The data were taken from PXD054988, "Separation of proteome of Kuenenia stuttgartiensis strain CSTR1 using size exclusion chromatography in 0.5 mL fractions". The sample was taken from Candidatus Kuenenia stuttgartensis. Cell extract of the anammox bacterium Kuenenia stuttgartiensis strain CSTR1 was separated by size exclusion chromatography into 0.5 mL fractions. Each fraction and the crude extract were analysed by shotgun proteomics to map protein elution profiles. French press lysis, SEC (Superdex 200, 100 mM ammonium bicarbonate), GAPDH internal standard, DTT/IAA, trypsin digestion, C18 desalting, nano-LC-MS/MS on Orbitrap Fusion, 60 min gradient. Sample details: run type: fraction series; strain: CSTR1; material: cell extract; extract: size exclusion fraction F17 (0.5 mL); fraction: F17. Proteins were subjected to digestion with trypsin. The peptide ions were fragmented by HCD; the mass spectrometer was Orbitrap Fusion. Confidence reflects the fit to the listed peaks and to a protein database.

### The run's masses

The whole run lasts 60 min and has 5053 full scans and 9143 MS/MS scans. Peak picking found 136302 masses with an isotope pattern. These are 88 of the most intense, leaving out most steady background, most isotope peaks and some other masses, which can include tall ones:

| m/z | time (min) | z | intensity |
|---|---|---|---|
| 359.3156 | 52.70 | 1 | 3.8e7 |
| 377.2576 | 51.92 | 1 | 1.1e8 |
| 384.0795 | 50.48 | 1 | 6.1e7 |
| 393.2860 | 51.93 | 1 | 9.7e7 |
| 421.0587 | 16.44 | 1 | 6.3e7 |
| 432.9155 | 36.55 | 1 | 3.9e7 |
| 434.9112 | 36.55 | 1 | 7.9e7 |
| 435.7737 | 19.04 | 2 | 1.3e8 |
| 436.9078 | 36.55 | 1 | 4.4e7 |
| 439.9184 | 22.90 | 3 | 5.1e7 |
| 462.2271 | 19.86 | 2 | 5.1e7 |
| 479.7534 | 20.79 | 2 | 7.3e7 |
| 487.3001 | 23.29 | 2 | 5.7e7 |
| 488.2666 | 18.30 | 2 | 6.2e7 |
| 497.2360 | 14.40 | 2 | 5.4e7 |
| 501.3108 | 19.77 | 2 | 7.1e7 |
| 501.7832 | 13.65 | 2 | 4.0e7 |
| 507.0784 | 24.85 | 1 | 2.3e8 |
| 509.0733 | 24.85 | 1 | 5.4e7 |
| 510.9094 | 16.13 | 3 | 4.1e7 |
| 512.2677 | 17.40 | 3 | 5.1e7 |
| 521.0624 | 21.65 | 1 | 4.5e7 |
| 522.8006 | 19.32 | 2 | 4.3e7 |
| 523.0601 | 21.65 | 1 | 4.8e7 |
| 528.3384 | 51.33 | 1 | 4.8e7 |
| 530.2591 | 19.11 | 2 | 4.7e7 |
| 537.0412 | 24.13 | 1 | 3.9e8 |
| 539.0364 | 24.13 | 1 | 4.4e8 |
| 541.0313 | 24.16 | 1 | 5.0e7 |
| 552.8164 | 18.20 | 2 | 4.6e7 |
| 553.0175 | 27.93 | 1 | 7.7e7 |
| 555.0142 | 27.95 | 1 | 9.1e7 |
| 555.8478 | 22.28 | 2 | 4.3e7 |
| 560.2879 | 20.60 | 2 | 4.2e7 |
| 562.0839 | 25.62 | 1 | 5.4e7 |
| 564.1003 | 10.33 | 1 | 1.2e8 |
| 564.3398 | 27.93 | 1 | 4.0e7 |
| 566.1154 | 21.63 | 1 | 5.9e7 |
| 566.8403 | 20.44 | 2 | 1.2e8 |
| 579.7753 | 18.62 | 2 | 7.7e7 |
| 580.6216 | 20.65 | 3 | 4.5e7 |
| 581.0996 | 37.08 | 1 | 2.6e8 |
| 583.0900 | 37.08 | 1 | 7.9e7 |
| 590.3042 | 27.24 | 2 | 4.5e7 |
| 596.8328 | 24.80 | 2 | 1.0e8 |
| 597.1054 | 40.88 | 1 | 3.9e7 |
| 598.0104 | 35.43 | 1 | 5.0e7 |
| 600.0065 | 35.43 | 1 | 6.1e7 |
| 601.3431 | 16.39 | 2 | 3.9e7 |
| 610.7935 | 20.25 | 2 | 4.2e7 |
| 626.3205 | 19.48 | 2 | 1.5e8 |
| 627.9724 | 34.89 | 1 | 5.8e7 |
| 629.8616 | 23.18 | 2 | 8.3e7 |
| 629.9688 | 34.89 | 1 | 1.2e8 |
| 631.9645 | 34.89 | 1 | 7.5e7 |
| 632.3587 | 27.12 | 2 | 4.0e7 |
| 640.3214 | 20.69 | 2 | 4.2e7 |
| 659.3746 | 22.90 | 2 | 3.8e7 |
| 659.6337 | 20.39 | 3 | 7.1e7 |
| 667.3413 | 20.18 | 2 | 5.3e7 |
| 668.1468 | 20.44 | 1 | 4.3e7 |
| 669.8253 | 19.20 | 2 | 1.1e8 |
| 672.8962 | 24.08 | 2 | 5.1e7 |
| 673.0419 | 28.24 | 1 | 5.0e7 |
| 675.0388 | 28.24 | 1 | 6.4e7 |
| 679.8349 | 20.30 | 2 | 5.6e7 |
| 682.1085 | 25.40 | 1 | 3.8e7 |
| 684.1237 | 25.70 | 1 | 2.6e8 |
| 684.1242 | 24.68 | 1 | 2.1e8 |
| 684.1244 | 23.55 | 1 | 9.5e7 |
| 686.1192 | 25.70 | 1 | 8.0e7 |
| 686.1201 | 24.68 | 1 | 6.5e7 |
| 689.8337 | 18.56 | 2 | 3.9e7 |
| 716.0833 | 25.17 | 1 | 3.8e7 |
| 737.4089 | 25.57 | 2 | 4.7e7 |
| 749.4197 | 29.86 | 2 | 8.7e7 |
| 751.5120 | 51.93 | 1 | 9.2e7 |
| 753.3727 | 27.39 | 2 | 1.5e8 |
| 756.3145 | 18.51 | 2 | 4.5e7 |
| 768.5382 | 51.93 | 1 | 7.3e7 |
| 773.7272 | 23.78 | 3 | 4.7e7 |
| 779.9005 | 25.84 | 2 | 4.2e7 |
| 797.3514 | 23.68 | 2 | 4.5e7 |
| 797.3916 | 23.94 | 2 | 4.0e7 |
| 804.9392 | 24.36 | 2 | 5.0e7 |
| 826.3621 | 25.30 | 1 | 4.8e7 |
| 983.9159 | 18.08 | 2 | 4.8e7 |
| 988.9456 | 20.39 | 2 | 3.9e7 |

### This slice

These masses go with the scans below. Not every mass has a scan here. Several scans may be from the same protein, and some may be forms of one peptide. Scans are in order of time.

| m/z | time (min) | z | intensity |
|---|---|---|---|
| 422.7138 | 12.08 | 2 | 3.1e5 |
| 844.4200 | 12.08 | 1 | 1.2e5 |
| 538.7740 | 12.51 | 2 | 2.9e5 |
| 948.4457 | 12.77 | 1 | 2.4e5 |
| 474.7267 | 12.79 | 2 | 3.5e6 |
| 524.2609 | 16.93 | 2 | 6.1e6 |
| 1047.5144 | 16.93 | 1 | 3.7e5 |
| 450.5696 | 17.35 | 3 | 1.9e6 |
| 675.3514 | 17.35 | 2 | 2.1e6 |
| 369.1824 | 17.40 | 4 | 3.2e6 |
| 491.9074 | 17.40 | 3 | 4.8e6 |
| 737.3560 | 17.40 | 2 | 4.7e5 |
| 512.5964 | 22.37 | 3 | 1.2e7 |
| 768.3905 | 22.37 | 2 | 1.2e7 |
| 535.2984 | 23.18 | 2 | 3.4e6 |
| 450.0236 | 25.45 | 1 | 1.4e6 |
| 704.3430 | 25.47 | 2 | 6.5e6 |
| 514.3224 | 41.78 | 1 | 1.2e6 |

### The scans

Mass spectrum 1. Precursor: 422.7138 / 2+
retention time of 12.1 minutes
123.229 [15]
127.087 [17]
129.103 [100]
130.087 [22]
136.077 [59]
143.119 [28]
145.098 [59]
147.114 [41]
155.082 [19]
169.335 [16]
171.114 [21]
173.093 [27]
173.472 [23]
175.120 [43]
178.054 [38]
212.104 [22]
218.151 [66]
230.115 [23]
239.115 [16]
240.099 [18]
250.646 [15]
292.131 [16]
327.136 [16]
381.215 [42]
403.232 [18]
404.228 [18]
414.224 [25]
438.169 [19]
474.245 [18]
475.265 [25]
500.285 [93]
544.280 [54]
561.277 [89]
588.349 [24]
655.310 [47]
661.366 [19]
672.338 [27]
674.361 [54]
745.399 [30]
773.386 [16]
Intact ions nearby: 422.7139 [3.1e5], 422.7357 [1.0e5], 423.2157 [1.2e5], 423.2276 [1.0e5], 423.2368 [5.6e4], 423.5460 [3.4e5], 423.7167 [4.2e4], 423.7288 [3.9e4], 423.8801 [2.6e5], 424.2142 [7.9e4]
Best candidate: ATQYYAK, very high, 99%
Source protein: Putative UDP-glucose 4-epimerase (RmlB, Q1Q482, Kuenenia stuttgartiensis)
What each peak is:
* 129.103 = y1-H2O
* 130.087 = y1-NH3
* 136.077 = Y immonium
* 145.098 = a2
* 147.114 = y1
* 155.082 = b2-H2O
* 173.093 = b2
* 218.151 = y2
* 381.215 = y3
* 544.280 = y4
* 655.310 = y5-NH3
* 672.338 = y5
* 773.386 = y6

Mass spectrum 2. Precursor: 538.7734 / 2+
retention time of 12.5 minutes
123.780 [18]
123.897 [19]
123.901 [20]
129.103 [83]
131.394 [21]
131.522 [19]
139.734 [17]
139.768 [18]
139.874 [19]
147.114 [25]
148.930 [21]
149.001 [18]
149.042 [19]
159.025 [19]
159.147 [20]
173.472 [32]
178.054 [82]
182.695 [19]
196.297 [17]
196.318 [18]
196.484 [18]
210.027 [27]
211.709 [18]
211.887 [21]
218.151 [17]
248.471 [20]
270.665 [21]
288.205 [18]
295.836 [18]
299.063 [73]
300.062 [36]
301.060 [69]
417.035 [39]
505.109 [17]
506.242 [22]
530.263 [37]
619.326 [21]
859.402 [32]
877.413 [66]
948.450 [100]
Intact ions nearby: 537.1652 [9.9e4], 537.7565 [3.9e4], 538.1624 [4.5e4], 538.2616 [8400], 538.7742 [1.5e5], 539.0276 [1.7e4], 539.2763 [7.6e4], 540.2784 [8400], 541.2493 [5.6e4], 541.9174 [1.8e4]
Best candidate: KAEELC(cam)GAAK, very high, 99%
Source protein: Putative UDP-glucose 4-epimerase (RmlB, Q1Q482, Kuenenia stuttgartiensis)
What each peak is:
* 129.103 = y1-H2O
* 147.114 = y1
* 218.151 = y2
* 506.242 = y5
* 530.263 = prec-NH3++
* 619.326 = y6
* 859.402 = b8
* 877.413 = y8
* 948.450 = y9

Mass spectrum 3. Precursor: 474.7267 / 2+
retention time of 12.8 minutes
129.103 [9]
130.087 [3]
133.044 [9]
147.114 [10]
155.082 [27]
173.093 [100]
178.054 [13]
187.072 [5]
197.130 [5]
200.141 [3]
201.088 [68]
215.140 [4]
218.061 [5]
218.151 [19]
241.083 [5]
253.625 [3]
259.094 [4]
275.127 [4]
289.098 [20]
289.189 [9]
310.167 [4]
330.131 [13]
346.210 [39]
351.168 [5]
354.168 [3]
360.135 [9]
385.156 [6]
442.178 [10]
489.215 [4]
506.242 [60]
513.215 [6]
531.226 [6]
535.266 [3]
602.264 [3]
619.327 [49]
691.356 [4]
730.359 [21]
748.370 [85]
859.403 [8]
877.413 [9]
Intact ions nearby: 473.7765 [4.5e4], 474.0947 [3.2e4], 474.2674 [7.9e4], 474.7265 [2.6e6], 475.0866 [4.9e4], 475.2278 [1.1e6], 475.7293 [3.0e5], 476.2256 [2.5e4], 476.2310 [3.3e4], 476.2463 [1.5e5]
Against scan 2, this peptide measures about 128.09 Da lighter. The peaks in common include scan 2's y1, y2, y5, y6 and y8.
Best candidate: AEELC(cam)GAAK, very high, 99%
Source protein: Putative UDP-glucose 4-epimerase (RmlB, Q1Q482, Kuenenia stuttgartiensis)
What each peak is:
* 129.103 = y1-H2O
* 130.087 = y1-NH3
* 133.044 = C(cam) immonium
* 147.114 = y1
* 173.093 = a2
* 200.141 = y2-H2O
* 201.088 = b2
* 218.061 = int(C(cam)G)
* 218.151 = y2
* 241.083 = int(EE-H2O)
* 253.625 = y5++
* 259.094 = int(EE)
* 289.098 = int(C(cam)GA)
* 289.189 = y3
* 310.167 = y6++
* 330.131 = b3
* 346.210 = y4
* 360.135 = int(C(cam)GAA)
* 489.215 = y5-NH3
* 506.242 = y5
* 619.327 = y6
* 730.359 = y7-H2O
* 748.370 = y7
* 859.403 = y8-H2O
* 877.413 = y8

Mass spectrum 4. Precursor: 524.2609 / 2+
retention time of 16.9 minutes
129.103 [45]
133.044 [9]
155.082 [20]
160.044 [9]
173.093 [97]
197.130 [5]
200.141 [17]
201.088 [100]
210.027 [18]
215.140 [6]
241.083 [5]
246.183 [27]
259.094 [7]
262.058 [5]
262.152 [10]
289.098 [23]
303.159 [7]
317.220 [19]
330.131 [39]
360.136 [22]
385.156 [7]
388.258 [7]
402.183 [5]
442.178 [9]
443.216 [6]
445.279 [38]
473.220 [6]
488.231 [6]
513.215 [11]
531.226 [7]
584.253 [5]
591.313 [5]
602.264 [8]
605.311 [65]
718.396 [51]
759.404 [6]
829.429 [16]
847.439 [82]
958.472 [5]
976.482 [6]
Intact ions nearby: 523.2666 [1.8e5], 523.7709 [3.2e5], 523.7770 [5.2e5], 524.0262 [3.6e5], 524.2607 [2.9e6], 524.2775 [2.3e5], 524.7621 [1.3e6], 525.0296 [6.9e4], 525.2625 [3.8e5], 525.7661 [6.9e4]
Relative to scan 3, the neutral mass is about 99.07 Da heavier. The peaks in common include scan 3's b2 and b3. Moved by the same mass: scan 3's y1 to 246.183 (y2 here), y2 to 317.220 (y3 here), y3 to 388.258 (y4 here), y4 to 445.279 (y5 here), y5 to 605.311 (y6 here).
Best candidate: AEELC(cam)GAAKV, very high, 99%
Source protein: Putative UDP-glucose 4-epimerase (RmlB, Q1Q482, Kuenenia stuttgartiensis)
What each peak is:
* 133.044 = C(cam) immonium
* 173.093 = a2
* 200.141 = int(AK)
* 201.088 = b2
* 241.083 = int(EE-H2O)
* 246.183 = y2
* 259.094 = int(EE)
* 289.098 = int(C(cam)GA)
* 303.159 = y6++
* 317.220 = y3
* 330.131 = b3
* 360.136 = int(C(cam)GAA)
* 388.258 = y4
* 402.183 = int(LC(cam)GA)
* 443.216 = b4
* 445.279 = y5
* 605.311 = y6
* 718.396 = y7
* 829.429 = y8-H2O
* 847.439 = y8
* 958.472 = y9-H2O
* 976.482 = y9

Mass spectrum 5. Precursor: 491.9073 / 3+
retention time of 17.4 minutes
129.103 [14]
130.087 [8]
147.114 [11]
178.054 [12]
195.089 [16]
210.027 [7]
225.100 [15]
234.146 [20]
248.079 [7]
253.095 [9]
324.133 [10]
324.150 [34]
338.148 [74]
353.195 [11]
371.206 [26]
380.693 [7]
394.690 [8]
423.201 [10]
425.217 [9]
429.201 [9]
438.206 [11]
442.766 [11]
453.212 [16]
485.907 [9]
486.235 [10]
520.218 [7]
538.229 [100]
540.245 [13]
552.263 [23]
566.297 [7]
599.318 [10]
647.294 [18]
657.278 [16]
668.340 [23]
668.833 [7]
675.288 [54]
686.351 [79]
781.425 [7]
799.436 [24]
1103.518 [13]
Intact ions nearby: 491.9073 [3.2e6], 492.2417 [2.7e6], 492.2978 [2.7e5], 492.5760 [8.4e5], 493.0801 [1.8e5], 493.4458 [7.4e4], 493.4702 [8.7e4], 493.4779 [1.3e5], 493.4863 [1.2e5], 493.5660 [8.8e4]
Best candidate: HGEVDHISLDHSK, very high, 99%
Source protein: Putative UDP-glucose 4-epimerase (RmlB, Q1Q482, Kuenenia stuttgartiensis)
What each peak is:
* 129.103 = y1-H2O
* 130.087 = y1-NH3
* 147.114 = y1
* 195.089 = b2
* 225.100 = int(HS)
* 234.146 = y2
* 253.095 = int(DH)
* 324.133 = b3
* 338.148 = b6++
* 353.195 = y3-H2O
* 371.206 = y3
* 394.690 = b7++
* 423.201 = b4
* 429.201 = b8-H2O++
* 438.206 = b8++
* 453.212 = int(DHIS)
* 485.907 = prec-H2O+++
* 486.235 = y4
* 520.218 = b5-H2O
* 538.229 = b5
* 552.263 = b10++
* 599.318 = y5
* 647.294 = a6
* 657.278 = b6-H2O
* 668.340 = y6-H2O
* 668.833 = y12++
* 675.288 = b6
* 686.351 = y6
* 781.425 = y7-H2O
* 799.436 = y7
* 1103.518 = b10

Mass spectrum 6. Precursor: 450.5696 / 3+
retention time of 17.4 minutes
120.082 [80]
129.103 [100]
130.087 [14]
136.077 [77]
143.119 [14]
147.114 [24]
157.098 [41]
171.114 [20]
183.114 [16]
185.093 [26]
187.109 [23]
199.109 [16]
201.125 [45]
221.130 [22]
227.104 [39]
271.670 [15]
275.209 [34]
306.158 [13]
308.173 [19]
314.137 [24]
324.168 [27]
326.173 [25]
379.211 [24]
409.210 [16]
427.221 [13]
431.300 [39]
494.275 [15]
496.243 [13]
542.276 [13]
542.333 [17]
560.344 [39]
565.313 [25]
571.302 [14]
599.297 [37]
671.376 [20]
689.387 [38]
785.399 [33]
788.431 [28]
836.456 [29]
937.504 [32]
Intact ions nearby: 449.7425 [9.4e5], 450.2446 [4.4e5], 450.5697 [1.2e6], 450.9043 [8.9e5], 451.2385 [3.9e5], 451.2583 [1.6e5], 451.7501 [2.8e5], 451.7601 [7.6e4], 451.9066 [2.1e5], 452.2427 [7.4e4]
Best candidate: SPEVTFEEGVKK, very high, 99%
Source protein: Putative UDP-glucose 4-epimerase (RmlB, Q1Q482, Kuenenia stuttgartiensis)
What each peak is:
* 120.082 = F immonium
* 129.103 = y1-H2O
* 130.087 = y1-NH3
* 147.114 = y1
* 157.098 = a2
* 183.114 = int(VT-H2O)
* 185.093 = b2
* 199.109 = int(PE-CO)
* 201.125 = int(VT)
* 227.104 = int(PE)
* 271.670 = y5-H2O++
* 275.209 = y2
* 314.137 = b3
* 326.173 = int(PEV)
* 427.221 = int(PEVT)
* 431.300 = y4
* 496.243 = b5-H2O
* 542.333 = y5-H2O
* 560.344 = y5
* 671.376 = y6-H2O
* 689.387 = y6
* 836.456 = y7
* 937.504 = y8

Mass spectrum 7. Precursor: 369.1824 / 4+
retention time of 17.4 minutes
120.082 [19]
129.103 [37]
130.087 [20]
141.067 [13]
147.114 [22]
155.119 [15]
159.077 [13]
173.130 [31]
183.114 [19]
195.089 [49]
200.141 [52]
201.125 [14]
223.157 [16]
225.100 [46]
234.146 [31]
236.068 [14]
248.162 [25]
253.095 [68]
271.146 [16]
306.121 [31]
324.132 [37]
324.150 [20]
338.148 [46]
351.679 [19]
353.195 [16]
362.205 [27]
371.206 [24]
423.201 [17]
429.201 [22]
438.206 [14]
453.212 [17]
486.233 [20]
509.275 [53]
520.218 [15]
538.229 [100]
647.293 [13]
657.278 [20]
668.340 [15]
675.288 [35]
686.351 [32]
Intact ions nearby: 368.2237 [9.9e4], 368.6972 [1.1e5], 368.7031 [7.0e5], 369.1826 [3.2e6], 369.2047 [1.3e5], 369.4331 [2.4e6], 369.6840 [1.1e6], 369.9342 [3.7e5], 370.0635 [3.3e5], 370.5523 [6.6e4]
Same neutral mass as scan 5, in a different charge state and at about the same time. Recurring here: that scan's b6, b6++, b8++, y1, y2, y3, y4 and y6.
Best candidate: HGEVDHISLDHSK, very high, 99%
Source protein: Putative UDP-glucose 4-epimerase (RmlB, Q1Q482, Kuenenia stuttgartiensis)
What each peak is:
* 129.103 = y1-H2O
* 130.087 = y1-NH3
* 147.114 = y1
* 173.130 = int(IS-CO)
* 183.114 = int(IS-H2O)
* 195.089 = b2
* 201.125 = int(IS)
* 225.100 = int(HS)
* 234.146 = y2
* 253.095 = int(DH)
* 306.121 = b3-H2O
* 324.132 = b3
* 338.148 = b6++
* 353.195 = y3-H2O
* 371.206 = y3
* 423.201 = b4
* 429.201 = b8-H2O++
* 438.206 = b8++
* 453.212 = int(DHIS)
* 486.233 = y4
* 520.218 = b5-H2O
* 538.229 = b5
* 647.293 = a6
* 657.278 = b6-H2O
* 668.340 = y6-H2O
* 675.288 = b6
* 686.351 = y6

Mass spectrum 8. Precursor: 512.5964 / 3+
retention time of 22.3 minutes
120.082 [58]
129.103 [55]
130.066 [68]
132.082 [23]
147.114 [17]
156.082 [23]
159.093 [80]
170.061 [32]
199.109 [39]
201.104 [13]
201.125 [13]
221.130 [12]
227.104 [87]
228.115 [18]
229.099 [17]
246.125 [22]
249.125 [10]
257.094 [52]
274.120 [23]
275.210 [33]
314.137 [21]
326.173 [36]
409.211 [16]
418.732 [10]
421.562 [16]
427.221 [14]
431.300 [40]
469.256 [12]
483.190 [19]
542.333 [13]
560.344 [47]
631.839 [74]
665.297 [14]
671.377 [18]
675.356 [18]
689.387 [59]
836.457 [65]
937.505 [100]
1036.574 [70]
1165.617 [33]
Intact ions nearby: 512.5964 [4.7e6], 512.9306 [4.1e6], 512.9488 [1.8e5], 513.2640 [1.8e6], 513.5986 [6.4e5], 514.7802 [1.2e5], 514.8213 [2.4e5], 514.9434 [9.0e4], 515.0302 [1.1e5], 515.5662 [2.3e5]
Against scan 6, the neutral mass is about 186.08 Da heavier. The peaks in common include scan 6's y1, y2, y4, y5, y6, y7 and y8.
Best candidate: WSPEVTFEEGVKK, very high, 99%
Source protein: Putative UDP-glucose 4-epimerase (RmlB, Q1Q482, Kuenenia stuttgartiensis)
What each peak is:
* 120.082 = F immonium
* 129.103 = y1-H2O
* 147.114 = y1
* 159.093 = W immonium
* 199.109 = int(PE-CO)
* 201.125 = int(VT)
* 221.130 = int(TF-CO)
* 227.104 = int(PE)
* 246.125 = a2
* 249.125 = int(TF)
* 274.120 = b2
* 275.210 = y2
* 314.137 = int(SPE)
* 326.173 = int(PEV)
* 418.732 = y7++
* 421.562 = y11+++
* 427.221 = int(PEVT)
* 431.300 = y4
* 469.256 = y8++
* 542.333 = y5-H2O
* 560.344 = y5
* 631.839 = y11++
* 671.377 = y6-H2O
* 675.356 = y12++
* 689.387 = y6
* 836.457 = y7
* 937.505 = y8
* 1036.574 = y9
* 1165.617 = y10

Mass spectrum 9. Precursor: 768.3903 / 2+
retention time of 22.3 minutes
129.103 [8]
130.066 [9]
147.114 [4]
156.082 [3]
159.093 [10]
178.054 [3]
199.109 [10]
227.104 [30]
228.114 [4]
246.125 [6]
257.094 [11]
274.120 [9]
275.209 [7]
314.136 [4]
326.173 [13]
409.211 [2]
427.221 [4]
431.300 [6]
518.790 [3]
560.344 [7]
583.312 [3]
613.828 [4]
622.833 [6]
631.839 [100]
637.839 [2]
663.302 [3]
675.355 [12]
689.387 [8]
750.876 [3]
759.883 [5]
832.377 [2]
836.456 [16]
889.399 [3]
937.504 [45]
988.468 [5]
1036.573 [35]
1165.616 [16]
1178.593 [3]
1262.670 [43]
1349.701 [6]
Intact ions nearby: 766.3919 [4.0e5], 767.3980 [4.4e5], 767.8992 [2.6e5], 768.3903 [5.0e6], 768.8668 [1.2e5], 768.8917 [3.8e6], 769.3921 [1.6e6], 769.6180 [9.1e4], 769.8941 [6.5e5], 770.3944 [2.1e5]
Same neutral mass as scan 8, in a different charge state and at about the same time. Shared peaks include scan 8's y5, y6, y7, y8, y9, y10, y11++ and y12++.
Best candidate: WSPEVTFEEGVKK, very high, 99%
Source protein: Putative UDP-glucose 4-epimerase (RmlB, Q1Q482, Kuenenia stuttgartiensis)
What each peak is:
* 129.103 = y1-H2O
* 147.114 = y1
* 159.093 = W immonium
* 199.109 = int(PE-CO)
* 227.104 = int(PE)
* 246.125 = a2
* 274.120 = b2
* 275.209 = y2
* 314.136 = int(SPE)
* 326.173 = int(PEV)
* 427.221 = int(PEVT)
* 431.300 = y4
* 518.790 = y9++
* 560.344 = y5
* 583.312 = y10++
* 622.833 = y11-H2O++
* 631.839 = y11++
* 675.355 = y12++
* 689.387 = y6
* 759.883 = prec-NH3++
* 836.456 = y7
* 937.504 = y8
* 1036.573 = y9
* 1165.616 = y10
* 1262.670 = y11
* 1349.701 = y12

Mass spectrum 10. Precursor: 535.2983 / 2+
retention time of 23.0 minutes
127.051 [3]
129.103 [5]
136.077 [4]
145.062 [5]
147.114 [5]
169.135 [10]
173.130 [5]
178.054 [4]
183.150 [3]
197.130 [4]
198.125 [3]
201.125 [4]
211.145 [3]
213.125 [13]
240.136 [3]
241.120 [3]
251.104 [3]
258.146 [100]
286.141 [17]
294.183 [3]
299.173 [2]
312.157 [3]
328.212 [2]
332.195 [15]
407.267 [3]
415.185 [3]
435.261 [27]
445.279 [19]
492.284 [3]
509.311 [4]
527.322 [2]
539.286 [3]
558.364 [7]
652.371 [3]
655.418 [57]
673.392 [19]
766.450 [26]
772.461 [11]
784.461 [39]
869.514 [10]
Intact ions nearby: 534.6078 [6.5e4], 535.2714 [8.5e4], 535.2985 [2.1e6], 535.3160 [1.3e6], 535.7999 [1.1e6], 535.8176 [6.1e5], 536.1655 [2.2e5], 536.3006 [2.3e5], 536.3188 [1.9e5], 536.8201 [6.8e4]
Best candidate: (cam)-DIEPILGQK, low, 60% / D(cam)IEPILGQK, very low, 5%
Source protein: Putative UDP-glucose 4-epimerase (RmlB, Q1Q482, Kuenenia stuttgartiensis), if the peptide is right
What each peak is for the leading candidate:
* 129.103 = y1-H2O
* 145.062 = a1
* 147.114 = y1
* 183.150 = int(PI-CO)
* 211.145 = int(PI)
* 258.146 = a2
* 286.141 = b2
* 299.173 = int(LGQ)
* 328.212 = y6++
* 332.195 = y3
* 415.185 = b3
* 445.279 = y4
* 509.311 = int(PILGQ)
* 558.364 = y5
* 655.418 = y6
* 766.450 = y7-H2O
* 784.461 = y7

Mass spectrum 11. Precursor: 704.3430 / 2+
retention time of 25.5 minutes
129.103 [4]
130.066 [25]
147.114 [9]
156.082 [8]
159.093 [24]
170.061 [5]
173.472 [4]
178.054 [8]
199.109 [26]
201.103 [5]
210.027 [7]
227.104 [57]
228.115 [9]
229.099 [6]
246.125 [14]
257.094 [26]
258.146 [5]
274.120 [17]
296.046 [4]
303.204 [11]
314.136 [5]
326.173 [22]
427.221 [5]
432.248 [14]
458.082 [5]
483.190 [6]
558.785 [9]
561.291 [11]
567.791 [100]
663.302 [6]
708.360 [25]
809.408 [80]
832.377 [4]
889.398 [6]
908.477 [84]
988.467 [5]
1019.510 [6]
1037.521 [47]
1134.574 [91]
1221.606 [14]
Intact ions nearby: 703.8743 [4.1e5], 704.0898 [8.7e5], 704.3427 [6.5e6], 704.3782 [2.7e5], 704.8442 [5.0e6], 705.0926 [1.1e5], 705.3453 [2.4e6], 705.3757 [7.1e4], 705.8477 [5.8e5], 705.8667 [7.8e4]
Compared with scan 9, this peptide measures about 128.09 Da lighter. Shared peaks include scan 9's b2 and y1. Moved by the same mass: scan 9's y4 to 303.204 (y3 here), y5 to 432.248 (y4 here), y6 to 561.291 (y5 here), y7 to 708.360 (y6 here), y8 to 809.408 (y7 here).
Best candidate: WSPEVTFEEGVK, very high, 99%
Source protein: Putative UDP-glucose 4-epimerase (RmlB, Q1Q482, Kuenenia stuttgartiensis)
What each peak is:
* 129.103 = y1-H2O
* 147.114 = y1
* 159.093 = W immonium
* 199.109 = int(PE-CO)
* 227.104 = int(PE)
* 246.125 = a2
* 274.120 = b2
* 303.204 = y3
* 314.136 = int(SPE)
* 326.173 = int(PEV)
* 427.221 = int(PEVT)
* 432.248 = y4
* 558.785 = y10-H2O++
* 561.291 = y5
* 567.791 = y10++
* 708.360 = y6
* 809.408 = y7
* 908.477 = y8
* 1019.510 = y9-H2O
* 1037.521 = y9
* 1134.574 = y10
* 1221.606 = y11

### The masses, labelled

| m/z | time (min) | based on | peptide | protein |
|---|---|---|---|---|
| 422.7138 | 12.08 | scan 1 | ATQYYAK | RmlB |
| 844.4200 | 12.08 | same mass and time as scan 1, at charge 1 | ATQYYAK | RmlB |
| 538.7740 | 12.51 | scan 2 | KAEELC(cam)GAAK | RmlB |
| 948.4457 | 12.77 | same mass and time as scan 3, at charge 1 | AEELC(cam)GAAK | RmlB |
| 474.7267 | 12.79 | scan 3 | AEELC(cam)GAAK | RmlB |
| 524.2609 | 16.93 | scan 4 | AEELC(cam)GAAKV | RmlB |
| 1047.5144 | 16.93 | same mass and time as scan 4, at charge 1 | AEELC(cam)GAAKV | RmlB |
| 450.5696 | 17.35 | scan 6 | SPEVTFEEGVKK | RmlB |
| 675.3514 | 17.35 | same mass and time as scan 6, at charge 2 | SPEVTFEEGVKK | RmlB |
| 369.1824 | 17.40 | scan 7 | HGEVDHISLDHSK | RmlB |
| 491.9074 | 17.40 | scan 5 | HGEVDHISLDHSK | RmlB |
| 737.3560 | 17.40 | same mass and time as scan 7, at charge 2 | HGEVDHISLDHSK | RmlB |
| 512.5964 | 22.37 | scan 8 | WSPEVTFEEGVKK | RmlB |
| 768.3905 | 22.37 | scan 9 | WSPEVTFEEGVKK | RmlB |
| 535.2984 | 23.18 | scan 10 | (cam)-DIEPILGQK (uncertain) | RmlB, if the peptide is right |
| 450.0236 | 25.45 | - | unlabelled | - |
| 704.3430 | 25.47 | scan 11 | WSPEVTFEEGVK | RmlB |
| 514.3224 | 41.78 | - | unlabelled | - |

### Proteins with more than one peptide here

- Scans 1, 2, 3, 4, 5, 6, 7, 8, 9 and 11: 8 peptides of Putative UDP-glucose 4-epimerase (RmlB, Q1Q482, Kuenenia stuttgartiensis). These scans cover residues 268-280, 287-306 and 309-319 of its 319 residues. Scan 10 may belong here too.